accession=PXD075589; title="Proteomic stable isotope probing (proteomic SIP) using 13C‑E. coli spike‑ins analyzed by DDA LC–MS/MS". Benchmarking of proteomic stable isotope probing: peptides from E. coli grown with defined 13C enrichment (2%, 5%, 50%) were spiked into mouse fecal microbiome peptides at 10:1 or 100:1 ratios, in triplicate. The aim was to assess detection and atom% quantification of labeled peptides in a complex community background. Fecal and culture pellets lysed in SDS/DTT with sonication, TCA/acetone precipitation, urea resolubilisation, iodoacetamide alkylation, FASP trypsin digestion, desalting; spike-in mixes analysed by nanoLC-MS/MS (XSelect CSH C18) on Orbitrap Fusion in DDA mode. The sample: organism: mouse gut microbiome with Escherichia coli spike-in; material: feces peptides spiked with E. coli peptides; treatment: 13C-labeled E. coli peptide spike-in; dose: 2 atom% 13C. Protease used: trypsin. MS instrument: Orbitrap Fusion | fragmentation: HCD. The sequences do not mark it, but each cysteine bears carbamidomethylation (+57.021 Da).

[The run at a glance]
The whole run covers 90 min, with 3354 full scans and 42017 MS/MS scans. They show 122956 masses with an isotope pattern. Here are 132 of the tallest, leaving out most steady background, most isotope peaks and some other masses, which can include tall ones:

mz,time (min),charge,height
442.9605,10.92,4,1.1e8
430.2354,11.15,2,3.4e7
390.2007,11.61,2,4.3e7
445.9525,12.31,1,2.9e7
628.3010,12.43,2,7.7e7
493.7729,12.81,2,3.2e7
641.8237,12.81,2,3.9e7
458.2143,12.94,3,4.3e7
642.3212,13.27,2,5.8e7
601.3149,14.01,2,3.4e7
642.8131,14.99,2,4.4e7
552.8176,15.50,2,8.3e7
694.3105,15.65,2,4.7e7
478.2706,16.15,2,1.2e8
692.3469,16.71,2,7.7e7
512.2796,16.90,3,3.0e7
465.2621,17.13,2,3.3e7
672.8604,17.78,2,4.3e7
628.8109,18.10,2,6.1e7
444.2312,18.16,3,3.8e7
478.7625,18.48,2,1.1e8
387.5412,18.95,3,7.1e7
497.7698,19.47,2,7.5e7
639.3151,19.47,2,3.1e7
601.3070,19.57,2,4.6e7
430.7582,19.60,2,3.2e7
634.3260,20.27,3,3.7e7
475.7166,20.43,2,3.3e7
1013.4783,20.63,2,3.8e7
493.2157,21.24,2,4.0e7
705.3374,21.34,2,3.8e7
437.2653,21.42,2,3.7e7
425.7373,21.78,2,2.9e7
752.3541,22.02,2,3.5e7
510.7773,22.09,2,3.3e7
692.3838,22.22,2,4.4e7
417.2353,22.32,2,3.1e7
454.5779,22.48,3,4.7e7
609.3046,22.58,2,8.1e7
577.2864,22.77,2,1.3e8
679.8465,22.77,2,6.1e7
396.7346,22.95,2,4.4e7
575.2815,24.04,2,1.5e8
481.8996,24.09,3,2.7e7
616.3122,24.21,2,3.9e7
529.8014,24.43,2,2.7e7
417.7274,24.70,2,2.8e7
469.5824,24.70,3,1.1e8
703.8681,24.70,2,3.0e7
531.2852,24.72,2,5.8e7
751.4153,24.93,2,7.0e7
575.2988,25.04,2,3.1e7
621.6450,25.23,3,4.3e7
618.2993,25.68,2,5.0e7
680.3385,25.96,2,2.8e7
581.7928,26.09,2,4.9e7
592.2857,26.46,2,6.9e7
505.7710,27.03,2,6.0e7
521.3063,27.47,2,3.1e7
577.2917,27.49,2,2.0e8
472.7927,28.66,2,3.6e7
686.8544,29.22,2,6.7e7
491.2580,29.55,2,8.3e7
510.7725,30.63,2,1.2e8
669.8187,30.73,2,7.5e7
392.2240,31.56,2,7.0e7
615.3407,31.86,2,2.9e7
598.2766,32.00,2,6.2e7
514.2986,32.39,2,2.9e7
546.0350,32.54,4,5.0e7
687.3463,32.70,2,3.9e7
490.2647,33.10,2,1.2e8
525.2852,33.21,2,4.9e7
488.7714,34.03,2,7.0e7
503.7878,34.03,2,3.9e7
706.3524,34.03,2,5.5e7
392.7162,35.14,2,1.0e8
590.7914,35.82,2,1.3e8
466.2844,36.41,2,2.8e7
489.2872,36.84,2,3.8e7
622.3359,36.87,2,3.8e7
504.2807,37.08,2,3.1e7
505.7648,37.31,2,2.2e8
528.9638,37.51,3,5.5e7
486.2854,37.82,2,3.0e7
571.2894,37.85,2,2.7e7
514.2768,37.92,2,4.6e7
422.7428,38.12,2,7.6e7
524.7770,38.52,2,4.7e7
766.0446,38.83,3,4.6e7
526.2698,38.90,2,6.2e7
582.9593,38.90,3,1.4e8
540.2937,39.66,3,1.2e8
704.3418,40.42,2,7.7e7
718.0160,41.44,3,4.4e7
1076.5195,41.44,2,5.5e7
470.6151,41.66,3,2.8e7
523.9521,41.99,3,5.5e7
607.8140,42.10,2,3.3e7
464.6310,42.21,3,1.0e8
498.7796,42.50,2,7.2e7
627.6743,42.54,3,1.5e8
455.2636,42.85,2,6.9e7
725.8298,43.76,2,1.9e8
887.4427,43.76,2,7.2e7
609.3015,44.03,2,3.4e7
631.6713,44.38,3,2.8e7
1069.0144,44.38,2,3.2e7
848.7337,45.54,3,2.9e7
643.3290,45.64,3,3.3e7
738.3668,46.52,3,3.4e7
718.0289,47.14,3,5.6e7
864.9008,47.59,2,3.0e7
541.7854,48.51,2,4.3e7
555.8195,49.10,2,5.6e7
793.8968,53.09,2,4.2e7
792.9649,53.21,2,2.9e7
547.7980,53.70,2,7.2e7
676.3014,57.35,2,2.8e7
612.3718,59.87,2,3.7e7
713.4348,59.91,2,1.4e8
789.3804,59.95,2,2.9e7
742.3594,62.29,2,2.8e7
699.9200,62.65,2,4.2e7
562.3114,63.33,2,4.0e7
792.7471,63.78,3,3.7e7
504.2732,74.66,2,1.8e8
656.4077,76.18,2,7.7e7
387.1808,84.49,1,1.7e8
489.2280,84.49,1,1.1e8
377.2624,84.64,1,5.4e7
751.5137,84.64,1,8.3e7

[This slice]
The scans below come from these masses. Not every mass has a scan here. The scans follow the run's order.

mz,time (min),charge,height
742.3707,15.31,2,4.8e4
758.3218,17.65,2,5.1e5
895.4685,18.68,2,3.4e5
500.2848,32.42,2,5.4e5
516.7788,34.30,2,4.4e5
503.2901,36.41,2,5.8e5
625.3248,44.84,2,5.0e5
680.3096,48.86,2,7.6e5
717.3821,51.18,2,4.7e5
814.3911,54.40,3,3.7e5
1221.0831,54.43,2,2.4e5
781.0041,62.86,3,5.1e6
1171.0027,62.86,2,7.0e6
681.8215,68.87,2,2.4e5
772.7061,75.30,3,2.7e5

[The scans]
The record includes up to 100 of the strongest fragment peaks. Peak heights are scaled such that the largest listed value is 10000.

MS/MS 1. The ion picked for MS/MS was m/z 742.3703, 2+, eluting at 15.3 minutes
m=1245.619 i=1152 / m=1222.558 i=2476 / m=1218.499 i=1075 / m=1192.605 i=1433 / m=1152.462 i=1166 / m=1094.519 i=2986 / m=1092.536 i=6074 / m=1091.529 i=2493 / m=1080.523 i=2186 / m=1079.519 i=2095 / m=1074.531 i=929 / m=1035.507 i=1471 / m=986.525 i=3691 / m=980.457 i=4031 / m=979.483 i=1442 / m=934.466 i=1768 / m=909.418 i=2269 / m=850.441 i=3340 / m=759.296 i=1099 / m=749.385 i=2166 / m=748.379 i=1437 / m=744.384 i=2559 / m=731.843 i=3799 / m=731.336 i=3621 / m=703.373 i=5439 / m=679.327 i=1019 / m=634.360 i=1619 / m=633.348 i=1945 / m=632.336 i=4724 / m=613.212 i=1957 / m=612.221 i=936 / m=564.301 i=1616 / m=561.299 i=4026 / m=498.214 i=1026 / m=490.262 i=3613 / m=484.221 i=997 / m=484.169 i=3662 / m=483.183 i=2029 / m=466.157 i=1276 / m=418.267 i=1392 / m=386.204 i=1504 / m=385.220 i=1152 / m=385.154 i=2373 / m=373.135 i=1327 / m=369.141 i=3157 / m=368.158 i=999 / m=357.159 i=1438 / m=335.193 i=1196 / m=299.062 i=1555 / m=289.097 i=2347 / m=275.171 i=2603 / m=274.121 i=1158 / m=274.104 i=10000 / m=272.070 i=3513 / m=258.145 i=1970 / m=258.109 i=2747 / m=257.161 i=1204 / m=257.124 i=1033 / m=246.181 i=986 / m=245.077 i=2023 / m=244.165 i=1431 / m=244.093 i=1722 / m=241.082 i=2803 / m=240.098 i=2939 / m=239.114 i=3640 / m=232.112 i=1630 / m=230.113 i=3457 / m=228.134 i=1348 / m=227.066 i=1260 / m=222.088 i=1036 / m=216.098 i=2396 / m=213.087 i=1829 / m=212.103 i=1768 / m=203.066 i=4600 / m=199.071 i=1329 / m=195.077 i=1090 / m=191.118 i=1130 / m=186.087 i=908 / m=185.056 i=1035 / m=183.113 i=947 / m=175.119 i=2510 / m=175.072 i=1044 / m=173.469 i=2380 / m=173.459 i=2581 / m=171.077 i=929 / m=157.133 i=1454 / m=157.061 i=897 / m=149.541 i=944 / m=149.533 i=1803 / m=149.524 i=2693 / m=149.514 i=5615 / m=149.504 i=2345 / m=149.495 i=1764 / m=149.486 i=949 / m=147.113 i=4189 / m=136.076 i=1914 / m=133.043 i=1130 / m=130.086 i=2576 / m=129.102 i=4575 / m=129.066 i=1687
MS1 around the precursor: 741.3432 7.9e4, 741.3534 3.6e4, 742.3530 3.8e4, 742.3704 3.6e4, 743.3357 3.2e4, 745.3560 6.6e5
Assignment: KCIVATEDTGATSK as its M+3 isotope (0.85)
What each peak is:
y(1)-H2O	129.10
y(1)-NH3	130.09
imm(C(cam))	133.04
y(1)	147.11
y(3)	335.19
y(6)	564.30
y(7)	679.33
y(9)	909.42
y(10)	980.46
y(11)	1079.52
y(11) M+1	1080.52
y(12)	1192.61

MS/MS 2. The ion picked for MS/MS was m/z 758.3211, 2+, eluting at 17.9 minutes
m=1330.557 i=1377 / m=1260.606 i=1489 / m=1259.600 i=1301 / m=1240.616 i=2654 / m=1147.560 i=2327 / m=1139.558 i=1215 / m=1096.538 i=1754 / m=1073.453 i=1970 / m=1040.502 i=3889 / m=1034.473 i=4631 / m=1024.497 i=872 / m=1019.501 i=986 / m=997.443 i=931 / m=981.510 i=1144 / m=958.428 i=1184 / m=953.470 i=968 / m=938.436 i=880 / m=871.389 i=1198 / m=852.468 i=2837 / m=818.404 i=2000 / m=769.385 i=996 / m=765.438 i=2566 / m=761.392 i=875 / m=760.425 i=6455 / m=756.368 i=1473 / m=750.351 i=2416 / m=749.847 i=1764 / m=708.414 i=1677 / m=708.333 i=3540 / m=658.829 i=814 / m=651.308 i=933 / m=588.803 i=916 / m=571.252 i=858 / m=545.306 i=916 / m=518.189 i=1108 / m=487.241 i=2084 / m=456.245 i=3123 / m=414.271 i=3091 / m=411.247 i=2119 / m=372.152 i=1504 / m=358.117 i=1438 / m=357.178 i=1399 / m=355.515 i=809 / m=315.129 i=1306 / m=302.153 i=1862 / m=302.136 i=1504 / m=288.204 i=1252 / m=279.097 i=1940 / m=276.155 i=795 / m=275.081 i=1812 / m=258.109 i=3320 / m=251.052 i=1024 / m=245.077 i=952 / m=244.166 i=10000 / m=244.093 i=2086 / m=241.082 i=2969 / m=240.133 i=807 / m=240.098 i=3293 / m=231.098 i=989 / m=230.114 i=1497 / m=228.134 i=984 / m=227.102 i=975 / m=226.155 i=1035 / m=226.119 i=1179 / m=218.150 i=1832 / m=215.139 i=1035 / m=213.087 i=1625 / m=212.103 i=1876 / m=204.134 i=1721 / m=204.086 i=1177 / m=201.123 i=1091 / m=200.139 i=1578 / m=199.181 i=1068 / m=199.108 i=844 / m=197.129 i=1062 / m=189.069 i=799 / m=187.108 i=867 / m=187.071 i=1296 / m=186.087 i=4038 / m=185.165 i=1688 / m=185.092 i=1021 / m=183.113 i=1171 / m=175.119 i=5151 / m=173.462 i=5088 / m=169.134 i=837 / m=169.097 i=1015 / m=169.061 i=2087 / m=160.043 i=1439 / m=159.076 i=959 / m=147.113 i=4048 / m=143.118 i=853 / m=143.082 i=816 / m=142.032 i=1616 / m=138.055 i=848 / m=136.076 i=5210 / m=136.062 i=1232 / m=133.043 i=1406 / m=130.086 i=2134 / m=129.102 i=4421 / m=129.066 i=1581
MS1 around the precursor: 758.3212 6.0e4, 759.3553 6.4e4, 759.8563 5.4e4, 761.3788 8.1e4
Assignment: GQEQDSYGGNFDAK (0.99)
What each peak is:
y(1)-H2O	129.10
y(1)-NH3	130.09
imm(Y)	136.08
y(1)	147.11
b(2)-NH3	169.06
b(2)	186.09
y(2)-H2O	200.14
y(2)-NH3	201.12
y(2)	218.15
b(3)	315.13
y(6)	651.31
y(7)	708.33
y(8)	871.39
y(9)	958.43
y(10)	1073.45
y(12)	1330.56

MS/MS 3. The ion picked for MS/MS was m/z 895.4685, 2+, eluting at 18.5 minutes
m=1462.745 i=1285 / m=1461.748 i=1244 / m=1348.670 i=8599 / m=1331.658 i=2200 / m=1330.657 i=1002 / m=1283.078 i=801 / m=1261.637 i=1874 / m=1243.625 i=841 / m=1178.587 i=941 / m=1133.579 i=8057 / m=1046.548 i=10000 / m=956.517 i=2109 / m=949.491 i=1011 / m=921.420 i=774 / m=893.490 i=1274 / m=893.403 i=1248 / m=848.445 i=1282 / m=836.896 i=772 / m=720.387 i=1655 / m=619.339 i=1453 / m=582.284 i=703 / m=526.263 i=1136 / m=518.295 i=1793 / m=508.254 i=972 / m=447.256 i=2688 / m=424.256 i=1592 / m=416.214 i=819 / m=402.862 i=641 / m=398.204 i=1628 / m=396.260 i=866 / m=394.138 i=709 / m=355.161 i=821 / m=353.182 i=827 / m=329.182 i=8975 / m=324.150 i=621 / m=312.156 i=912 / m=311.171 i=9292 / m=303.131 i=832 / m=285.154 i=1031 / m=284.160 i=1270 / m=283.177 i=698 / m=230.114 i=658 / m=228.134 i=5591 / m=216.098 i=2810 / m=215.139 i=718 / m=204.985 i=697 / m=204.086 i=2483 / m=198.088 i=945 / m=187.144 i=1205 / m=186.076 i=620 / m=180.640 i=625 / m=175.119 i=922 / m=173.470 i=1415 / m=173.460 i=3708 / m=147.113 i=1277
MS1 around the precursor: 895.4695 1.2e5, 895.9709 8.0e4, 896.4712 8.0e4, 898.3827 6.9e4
Assignment: INTISQSPTQTTAGSGVK (0.99)
What each peak is:
y(1)	147.11
int(TI-CO)	187.14
int(NT-H2O)	198.09
int(TI)	215.14
int(NT)	216.10
b(2)	228.13
int(TQ)	230.11
int(SQS)	303.13
b(3)-H2O	311.17
b(3)-NH3	312.16
b(3)	329.18
y(9)-NH3 2+	416.21
b(4)-H2O	424.26
y(5)	447.26
y(6)	518.30
y(7)	619.34
y(8)	720.39
y(9)	848.45
y(10)	949.49
y(11)	1046.55
y(12)	1133.58
y(13)-H2O	1243.63
y(13)	1261.64
y(14)-H2O	1330.66
y(14)	1348.67
y(15)	1461.75
y(15) M+1	1462.75

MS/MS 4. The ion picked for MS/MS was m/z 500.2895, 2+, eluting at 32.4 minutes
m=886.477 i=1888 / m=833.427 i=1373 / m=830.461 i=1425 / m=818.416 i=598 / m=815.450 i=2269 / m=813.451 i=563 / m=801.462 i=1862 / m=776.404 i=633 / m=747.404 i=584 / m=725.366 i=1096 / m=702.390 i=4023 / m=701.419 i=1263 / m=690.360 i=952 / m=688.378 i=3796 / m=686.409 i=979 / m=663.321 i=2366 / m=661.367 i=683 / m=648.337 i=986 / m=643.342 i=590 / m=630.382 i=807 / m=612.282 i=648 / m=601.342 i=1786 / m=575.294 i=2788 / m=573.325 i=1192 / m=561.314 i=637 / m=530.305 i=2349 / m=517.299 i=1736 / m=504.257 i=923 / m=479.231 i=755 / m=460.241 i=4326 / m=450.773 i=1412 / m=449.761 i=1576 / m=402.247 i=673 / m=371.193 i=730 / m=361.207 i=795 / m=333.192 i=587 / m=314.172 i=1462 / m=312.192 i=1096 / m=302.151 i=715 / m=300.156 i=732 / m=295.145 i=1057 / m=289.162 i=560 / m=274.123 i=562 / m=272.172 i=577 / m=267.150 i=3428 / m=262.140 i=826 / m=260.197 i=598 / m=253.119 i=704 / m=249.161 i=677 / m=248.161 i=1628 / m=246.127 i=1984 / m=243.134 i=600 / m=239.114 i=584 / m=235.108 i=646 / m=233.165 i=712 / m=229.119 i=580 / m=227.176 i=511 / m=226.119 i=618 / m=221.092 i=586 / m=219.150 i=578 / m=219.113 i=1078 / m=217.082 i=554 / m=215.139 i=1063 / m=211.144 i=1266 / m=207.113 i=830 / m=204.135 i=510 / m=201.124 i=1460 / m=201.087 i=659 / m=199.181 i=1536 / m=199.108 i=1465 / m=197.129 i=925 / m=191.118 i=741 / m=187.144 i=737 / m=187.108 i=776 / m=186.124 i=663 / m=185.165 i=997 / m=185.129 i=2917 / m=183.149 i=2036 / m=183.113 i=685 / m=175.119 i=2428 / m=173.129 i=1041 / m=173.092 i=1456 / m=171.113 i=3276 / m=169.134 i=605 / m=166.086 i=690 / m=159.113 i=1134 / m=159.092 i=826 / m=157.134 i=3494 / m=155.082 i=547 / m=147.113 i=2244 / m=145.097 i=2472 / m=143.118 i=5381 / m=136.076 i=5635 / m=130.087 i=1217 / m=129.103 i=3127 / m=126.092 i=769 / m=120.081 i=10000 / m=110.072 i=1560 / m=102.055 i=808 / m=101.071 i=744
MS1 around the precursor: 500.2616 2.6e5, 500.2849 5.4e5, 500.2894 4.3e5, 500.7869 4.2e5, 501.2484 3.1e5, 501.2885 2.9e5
Assignment: LAELLPDTK (0.99)
What each peak is:
imm(E)	102.06
y(1)-H2O	129.10
y(1)-NH3	130.09
y(1)	147.11
a(2)	157.13
b(2)	185.13
y(2)	248.16
b(3)	314.17
y(4)	460.24
y(5)	573.33
y(6)	686.41
y(7)	815.45

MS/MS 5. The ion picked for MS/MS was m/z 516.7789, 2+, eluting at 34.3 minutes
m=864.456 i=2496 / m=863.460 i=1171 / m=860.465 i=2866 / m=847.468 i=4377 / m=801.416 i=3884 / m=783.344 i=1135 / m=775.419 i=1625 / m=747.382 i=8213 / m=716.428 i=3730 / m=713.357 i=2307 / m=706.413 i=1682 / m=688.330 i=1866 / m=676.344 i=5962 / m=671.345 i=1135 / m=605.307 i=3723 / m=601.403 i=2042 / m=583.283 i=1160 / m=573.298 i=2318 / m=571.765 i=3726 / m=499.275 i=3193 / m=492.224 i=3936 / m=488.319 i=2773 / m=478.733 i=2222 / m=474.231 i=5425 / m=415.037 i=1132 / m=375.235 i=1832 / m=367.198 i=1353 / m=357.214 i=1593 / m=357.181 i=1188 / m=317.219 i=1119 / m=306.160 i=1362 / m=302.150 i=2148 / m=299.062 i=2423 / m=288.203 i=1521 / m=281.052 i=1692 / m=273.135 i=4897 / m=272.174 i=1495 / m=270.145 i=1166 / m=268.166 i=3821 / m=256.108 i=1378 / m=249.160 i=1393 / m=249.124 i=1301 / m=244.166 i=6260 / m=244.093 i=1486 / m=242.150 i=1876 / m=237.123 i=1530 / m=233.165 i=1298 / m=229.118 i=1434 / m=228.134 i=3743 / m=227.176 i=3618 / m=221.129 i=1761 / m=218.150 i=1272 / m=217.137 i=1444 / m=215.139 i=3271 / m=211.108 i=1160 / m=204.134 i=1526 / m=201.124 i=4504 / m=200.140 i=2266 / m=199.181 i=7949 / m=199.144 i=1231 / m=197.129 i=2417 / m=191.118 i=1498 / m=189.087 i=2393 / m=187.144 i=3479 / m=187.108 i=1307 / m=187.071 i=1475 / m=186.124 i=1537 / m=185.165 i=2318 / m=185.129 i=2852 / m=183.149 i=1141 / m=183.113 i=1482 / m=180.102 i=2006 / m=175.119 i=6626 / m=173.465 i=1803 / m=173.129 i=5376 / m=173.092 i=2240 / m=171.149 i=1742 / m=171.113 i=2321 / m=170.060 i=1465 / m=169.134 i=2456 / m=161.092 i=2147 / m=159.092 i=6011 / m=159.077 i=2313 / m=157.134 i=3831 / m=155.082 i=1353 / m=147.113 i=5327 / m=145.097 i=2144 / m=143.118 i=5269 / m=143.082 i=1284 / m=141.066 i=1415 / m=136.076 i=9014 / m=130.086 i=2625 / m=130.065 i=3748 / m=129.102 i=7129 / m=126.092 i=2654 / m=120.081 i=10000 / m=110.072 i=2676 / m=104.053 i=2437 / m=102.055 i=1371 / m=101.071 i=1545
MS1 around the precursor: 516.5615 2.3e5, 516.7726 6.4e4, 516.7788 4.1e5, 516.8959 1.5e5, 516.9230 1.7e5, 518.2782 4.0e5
Assignment: ATIAALGEMR (0.99)
What each peak is:
imm(E)	102.06
imm(M)	104.05
a(2)	145.10
b(2)-H2O	155.08
b(2)	173.09
y(1)	175.12
b(3)-H2O	268.17
y(2)	306.16
b(4)	357.21
y(4)	492.22
y(5)	605.31
y(6)	676.34
y(7)	747.38
y(8)	860.47

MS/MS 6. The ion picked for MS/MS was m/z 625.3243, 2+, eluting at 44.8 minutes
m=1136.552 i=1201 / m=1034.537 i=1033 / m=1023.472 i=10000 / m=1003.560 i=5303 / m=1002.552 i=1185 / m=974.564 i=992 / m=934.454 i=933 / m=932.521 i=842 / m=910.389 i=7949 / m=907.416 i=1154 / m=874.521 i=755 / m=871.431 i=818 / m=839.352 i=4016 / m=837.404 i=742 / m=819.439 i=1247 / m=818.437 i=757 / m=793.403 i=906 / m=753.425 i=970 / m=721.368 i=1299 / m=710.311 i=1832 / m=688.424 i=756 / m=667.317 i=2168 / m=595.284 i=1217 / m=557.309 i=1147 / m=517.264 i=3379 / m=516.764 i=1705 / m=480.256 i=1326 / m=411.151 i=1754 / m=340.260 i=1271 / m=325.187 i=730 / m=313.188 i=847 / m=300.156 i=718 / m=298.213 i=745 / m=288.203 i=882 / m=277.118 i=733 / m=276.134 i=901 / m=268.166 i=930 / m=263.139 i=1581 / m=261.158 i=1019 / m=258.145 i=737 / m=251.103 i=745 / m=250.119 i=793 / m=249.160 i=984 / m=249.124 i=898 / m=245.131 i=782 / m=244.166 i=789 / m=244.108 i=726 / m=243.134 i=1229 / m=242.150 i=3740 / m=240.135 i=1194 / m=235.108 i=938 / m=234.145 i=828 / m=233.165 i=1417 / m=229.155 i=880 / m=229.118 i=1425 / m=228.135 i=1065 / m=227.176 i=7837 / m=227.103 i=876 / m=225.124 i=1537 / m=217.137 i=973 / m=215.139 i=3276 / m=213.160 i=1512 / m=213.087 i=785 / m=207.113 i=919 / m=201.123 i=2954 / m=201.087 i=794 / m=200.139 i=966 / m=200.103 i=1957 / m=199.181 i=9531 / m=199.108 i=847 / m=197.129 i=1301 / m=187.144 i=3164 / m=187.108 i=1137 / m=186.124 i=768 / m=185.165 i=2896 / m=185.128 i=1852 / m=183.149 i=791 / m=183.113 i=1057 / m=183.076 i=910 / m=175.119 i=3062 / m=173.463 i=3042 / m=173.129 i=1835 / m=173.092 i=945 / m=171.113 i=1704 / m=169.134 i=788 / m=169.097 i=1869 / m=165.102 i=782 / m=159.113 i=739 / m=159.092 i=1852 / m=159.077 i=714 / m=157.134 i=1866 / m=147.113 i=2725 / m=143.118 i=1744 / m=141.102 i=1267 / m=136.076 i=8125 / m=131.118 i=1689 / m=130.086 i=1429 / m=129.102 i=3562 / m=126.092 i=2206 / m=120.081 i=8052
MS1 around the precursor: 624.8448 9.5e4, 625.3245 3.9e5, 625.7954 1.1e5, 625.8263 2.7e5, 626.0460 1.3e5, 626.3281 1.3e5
Assignment: ILIAEDDFASR (0.99)
What each peak is:
imm(F)	120.08
y(1)	175.12
a(2)	199.18
b(2)	227.18
int(LIA)	298.21
b(3)	340.26
y(4)	480.26
y(5)	595.28
y(6)	710.31
y(7)	839.35
y(8)	910.39
y(9)	1023.47
y(10)	1136.55

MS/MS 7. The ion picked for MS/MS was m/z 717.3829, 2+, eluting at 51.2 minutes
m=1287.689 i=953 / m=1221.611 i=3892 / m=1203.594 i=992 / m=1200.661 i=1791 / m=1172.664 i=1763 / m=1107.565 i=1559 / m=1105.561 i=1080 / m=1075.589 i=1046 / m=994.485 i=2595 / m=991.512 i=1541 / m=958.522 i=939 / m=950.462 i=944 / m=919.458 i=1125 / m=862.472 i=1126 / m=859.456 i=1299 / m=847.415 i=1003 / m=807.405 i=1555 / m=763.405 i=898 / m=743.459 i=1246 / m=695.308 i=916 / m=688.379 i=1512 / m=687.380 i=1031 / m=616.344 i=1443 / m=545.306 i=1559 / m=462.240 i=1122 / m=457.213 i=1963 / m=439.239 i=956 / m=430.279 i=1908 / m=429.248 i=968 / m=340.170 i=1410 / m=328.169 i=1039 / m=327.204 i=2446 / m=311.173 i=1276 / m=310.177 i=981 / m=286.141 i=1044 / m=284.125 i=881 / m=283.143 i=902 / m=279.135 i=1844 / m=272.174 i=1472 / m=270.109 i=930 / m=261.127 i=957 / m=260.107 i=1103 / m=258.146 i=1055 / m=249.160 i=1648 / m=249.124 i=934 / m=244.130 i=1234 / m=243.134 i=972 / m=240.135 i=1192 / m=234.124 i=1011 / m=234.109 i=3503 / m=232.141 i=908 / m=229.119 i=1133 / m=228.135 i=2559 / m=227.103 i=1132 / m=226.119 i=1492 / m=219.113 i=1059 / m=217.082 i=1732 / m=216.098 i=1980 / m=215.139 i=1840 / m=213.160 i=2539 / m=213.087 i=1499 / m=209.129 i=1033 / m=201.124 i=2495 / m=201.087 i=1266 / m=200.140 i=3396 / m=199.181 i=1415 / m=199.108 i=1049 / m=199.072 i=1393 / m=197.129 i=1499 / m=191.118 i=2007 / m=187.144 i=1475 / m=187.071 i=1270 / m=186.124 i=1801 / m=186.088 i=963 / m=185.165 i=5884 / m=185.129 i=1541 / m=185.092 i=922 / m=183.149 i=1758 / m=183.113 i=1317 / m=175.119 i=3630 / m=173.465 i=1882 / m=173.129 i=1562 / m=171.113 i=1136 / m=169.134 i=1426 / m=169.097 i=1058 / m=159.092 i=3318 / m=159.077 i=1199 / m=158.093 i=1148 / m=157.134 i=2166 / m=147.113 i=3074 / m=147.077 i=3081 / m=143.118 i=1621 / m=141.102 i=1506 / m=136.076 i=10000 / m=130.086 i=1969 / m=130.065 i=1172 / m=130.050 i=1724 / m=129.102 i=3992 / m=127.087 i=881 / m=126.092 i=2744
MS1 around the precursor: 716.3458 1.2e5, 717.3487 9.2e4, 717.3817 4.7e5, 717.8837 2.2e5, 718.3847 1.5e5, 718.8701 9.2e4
Assignment: VINLFRPTMGASQ (0.99)
What each peak is:
y(1)-NH3	130.05
y(1)	147.08
a(2)	185.17
b(2)	213.16
y(2)-H2O	216.10
y(2)-NH3	217.08
y(2)	234.11
int(MGA)	260.11
b(3)-NH3	310.18
b(3)	327.20
b(6)	743.46
y(8)	847.42
y(9)	994.49
y(10)	1107.57
a(11)	1172.66
b(11)	1200.66
y(11)-H2O	1203.59
y(11)	1221.61
b(12)	1287.69

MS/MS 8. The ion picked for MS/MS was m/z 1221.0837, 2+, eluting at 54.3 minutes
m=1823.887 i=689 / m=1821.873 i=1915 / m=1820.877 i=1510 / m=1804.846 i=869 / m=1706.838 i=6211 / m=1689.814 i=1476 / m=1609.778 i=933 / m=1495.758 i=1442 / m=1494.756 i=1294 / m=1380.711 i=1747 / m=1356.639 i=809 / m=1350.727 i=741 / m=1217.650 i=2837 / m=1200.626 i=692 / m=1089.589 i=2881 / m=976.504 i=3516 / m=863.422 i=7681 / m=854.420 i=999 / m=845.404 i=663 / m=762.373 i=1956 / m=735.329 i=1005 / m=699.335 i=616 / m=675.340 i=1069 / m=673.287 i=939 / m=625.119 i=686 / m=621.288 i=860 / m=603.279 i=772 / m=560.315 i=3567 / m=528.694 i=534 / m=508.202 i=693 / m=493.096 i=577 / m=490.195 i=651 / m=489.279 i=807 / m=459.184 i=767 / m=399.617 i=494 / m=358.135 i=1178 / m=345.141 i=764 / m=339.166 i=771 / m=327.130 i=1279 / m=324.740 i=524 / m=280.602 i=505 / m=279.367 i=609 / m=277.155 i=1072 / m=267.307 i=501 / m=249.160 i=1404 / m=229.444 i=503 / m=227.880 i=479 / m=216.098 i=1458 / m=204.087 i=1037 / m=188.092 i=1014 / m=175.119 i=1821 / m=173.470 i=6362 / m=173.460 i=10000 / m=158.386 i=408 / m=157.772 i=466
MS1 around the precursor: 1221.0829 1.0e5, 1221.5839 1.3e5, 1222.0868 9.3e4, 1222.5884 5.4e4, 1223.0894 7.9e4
Assignment: LYTNENPDNYQLITSDASNIR (0.99)
What each peak is:
y(1)	175.12
int(TN)	216.10
a(2)	249.16
b(2)	277.16
int(NPD)	327.13
int(TNE)	345.14
int(NEN)	358.14
int(TNEN)	459.18
y(4)	489.28
int(PDNY)	490.20
int(YTNE)	508.20
y(5)	560.32
b(5)-H2O	603.28
b(5)	621.29
y(6)	675.34
b(6)	735.33
y(7)	762.37
y(8)-H2O	845.40
y(8)	863.42
y(9)	976.50
y(10)	1089.59
y(11)-NH3	1200.63
y(11)	1217.65
y(12)	1380.71
y(13)	1494.76
y(13) M+1	1495.76
y(14)	1609.78
y(15)-NH3	1689.81
y(15)	1706.84
y(16)	1820.88
y(16) M+1	1821.87

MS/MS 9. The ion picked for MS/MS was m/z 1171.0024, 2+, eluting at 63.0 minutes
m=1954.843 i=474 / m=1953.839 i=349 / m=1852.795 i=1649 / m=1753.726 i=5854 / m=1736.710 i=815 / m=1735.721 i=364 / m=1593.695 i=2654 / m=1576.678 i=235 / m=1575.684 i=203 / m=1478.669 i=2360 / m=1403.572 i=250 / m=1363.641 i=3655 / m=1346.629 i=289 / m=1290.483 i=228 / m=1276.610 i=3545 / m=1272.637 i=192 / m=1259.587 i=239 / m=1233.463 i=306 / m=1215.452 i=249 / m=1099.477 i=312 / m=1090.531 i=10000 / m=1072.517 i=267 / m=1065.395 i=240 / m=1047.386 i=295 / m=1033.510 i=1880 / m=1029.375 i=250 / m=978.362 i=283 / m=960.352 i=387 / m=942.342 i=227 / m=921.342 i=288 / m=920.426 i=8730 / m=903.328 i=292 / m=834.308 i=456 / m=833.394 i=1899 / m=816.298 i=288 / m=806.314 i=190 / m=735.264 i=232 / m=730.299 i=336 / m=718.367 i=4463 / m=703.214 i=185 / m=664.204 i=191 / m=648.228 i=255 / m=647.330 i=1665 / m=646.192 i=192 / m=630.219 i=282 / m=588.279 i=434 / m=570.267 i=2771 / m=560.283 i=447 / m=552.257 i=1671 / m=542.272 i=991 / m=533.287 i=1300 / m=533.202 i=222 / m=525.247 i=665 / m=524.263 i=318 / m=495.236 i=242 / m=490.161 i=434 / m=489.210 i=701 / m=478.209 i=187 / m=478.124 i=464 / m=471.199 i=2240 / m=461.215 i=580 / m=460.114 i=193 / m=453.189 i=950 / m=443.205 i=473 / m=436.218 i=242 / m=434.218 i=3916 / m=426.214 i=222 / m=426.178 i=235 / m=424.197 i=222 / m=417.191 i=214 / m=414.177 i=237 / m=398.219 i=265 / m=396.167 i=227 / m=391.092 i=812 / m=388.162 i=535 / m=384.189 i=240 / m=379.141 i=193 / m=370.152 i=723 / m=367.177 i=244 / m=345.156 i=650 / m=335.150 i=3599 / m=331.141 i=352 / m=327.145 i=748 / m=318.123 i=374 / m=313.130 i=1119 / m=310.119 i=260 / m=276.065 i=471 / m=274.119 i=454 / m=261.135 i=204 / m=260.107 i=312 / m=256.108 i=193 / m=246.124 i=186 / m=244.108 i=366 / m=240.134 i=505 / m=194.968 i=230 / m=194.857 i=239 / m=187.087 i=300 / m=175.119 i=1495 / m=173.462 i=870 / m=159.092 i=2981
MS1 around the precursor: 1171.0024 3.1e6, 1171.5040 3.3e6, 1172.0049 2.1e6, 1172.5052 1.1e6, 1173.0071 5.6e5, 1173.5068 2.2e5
Assignment: GSWGTVCDDSWGISDANVVCR (0.99)
What each peak is:
imm(W)	159.09
y(1)	175.12
int(WG)	244.11
int(SW-CO)	246.12
int(SW-H2O)	256.11
int(VC)	260.11
int(SW)	274.12
int(CD)	276.07
b(3)-H2O	313.13
y(2)-NH3	318.12
int(WGT-H2O)	327.15
b(3)	331.14
y(2)	335.15
int(WGT)	345.16
b(4)-H2O	370.15
b(4)	388.16
int(CDD)	391.09
y(3)-NH3	417.19
y(3)	434.22
a(5)	461.22
b(5)-H2O	471.20
int(CDDS)	478.12
b(5)	489.21
int(VCDD)	490.16
y(4)	533.29
a(6)	560.28
b(6)-H2O	570.27
b(6)	588.28
y(5)	647.33
y(6)	718.37
b(7)-H2O	730.30
y(7)	833.39
y(8)	920.43
b(9)-H2O	960.35
b(9)	978.36
y(9)	1033.51
b(10)-H2O	1047.39
b(10)	1065.40
y(10)-H2O	1072.52
y(10)	1090.53
b(11)-H2O	1233.46
y(11)-NH3	1259.59
y(11)	1276.61
b(12)-H2O	1290.48
y(12)	1363.64
b(13)-H2O	1403.57
y(13)	1478.67
y(14)-H2O	1575.68
y(14)-NH3	1576.68
y(14)	1593.70
y(15)-H2O	1735.72
y(15)-NH3	1736.71
y(15)	1753.73
y(16)	1852.80
y(17)	1953.84
y(17) M+1	1954.84

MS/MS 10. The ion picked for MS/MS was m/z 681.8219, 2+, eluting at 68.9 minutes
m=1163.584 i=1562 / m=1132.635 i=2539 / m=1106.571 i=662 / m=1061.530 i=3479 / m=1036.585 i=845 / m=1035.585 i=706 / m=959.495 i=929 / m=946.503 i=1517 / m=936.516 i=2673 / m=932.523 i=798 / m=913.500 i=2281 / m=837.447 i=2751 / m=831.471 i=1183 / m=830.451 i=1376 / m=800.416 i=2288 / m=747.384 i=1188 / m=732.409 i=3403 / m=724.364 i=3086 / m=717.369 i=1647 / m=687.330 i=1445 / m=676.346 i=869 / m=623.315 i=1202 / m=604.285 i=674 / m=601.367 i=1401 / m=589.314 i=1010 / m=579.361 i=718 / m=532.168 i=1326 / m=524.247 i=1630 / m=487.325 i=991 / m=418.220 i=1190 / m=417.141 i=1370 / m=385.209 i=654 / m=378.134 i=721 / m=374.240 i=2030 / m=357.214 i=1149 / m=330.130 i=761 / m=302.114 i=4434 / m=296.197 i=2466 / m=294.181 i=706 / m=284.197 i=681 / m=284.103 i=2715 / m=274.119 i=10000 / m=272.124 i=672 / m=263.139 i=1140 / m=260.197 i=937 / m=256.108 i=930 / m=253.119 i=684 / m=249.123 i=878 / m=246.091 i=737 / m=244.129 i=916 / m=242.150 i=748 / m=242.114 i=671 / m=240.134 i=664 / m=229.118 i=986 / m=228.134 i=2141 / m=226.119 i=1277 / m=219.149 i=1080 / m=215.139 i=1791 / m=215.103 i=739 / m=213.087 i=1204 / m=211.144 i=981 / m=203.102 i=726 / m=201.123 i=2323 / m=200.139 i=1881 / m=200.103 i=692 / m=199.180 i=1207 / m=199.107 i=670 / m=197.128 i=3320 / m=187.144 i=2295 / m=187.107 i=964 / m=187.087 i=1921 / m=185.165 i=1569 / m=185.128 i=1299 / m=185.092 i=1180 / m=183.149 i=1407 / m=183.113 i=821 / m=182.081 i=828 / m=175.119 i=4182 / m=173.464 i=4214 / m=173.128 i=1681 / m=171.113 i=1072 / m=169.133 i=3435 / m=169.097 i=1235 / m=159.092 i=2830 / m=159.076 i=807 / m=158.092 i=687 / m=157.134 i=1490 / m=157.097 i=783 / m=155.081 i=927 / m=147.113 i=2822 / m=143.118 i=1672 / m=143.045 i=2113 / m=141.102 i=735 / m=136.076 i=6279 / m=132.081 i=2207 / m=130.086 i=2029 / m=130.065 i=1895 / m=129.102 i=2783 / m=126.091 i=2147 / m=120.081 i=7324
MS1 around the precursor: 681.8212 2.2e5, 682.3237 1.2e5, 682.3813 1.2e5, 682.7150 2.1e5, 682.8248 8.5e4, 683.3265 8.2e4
Assignment: DWDDVMNLNIK (0.98)
What each peak is:
y(1)-H2O	129.10
y(1)-NH3	130.09
y(1)	147.11
imm(W)	159.09
y(2)	260.20
a(2)	274.12
b(2)-H2O	284.10
b(2)	302.11
int(DDV)	330.13
y(3)-NH3	357.21
y(3)	374.24
b(3)	417.14
y(4)	487.33
b(4)	532.17
y(5)	601.37
y(6)	732.41
y(7)	831.47
y(8)	946.50
y(9)	1061.53

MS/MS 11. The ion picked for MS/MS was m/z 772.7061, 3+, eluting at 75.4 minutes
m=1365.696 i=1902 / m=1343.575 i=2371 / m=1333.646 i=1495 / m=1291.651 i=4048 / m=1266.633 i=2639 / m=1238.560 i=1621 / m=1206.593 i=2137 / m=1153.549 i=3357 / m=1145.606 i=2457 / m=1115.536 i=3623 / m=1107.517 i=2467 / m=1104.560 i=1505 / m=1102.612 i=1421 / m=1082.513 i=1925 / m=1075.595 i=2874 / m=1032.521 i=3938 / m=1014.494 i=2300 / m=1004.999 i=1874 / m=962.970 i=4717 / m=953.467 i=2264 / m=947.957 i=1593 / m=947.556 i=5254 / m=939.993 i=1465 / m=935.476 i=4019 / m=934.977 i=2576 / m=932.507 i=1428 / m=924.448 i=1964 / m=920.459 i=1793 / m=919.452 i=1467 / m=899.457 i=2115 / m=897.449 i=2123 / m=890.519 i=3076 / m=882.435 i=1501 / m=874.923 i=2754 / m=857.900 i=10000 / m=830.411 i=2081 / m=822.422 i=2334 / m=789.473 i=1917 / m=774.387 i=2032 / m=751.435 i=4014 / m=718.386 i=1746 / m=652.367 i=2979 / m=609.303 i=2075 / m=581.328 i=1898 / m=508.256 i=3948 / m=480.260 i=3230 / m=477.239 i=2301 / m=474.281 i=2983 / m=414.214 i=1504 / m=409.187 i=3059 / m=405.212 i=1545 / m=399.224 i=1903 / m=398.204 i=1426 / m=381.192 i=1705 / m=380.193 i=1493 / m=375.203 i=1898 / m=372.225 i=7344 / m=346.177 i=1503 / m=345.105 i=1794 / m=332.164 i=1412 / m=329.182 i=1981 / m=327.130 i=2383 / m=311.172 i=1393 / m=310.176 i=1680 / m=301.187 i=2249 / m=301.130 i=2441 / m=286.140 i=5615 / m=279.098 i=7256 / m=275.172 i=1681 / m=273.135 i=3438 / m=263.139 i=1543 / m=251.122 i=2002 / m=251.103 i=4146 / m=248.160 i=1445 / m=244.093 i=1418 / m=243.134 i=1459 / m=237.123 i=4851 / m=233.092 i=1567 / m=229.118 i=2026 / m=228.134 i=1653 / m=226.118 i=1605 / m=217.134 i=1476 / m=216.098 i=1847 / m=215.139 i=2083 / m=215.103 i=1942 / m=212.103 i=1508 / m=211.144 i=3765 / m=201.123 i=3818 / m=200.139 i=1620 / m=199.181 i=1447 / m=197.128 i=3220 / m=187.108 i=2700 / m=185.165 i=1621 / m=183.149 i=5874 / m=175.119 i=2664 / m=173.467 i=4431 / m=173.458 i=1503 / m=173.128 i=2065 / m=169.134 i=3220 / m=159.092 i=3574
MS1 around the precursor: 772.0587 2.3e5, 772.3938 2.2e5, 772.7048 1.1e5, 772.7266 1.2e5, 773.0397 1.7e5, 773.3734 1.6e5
Assignment: YDLPIPLEHMGMVDAFDPQK (0.90)
What each peak is:
a(2)	251.10
y(2)	275.17
b(2)	279.10
y(3)	372.23
y(15) 2+	857.90
y(8)	919.45
y(17) 2+	962.97
y(10)	1107.52
y(11)	1238.56

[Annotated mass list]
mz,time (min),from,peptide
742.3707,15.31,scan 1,KCIVATEDTGATSK as its M+3 isotope
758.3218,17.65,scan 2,GQEQDSYGGNFDAK
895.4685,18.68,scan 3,INTISQSPTQTTAGSGVK
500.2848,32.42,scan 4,LAELLPDTK
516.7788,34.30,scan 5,ATIAALGEMR
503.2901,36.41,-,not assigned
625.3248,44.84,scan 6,ILIAEDDFASR
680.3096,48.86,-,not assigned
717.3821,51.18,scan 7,VINLFRPTMGASQ
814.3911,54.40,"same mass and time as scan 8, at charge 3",LYTNENPDNYQLITSDASNIR
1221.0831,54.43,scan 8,LYTNENPDNYQLITSDASNIR
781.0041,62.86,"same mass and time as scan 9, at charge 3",GSWGTVCDDSWGISDANVVCR
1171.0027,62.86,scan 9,GSWGTVCDDSWGISDANVVCR
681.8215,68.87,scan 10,DWDDVMNLNIK
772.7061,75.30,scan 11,YDLPIPLEHMGMVDAFDPQK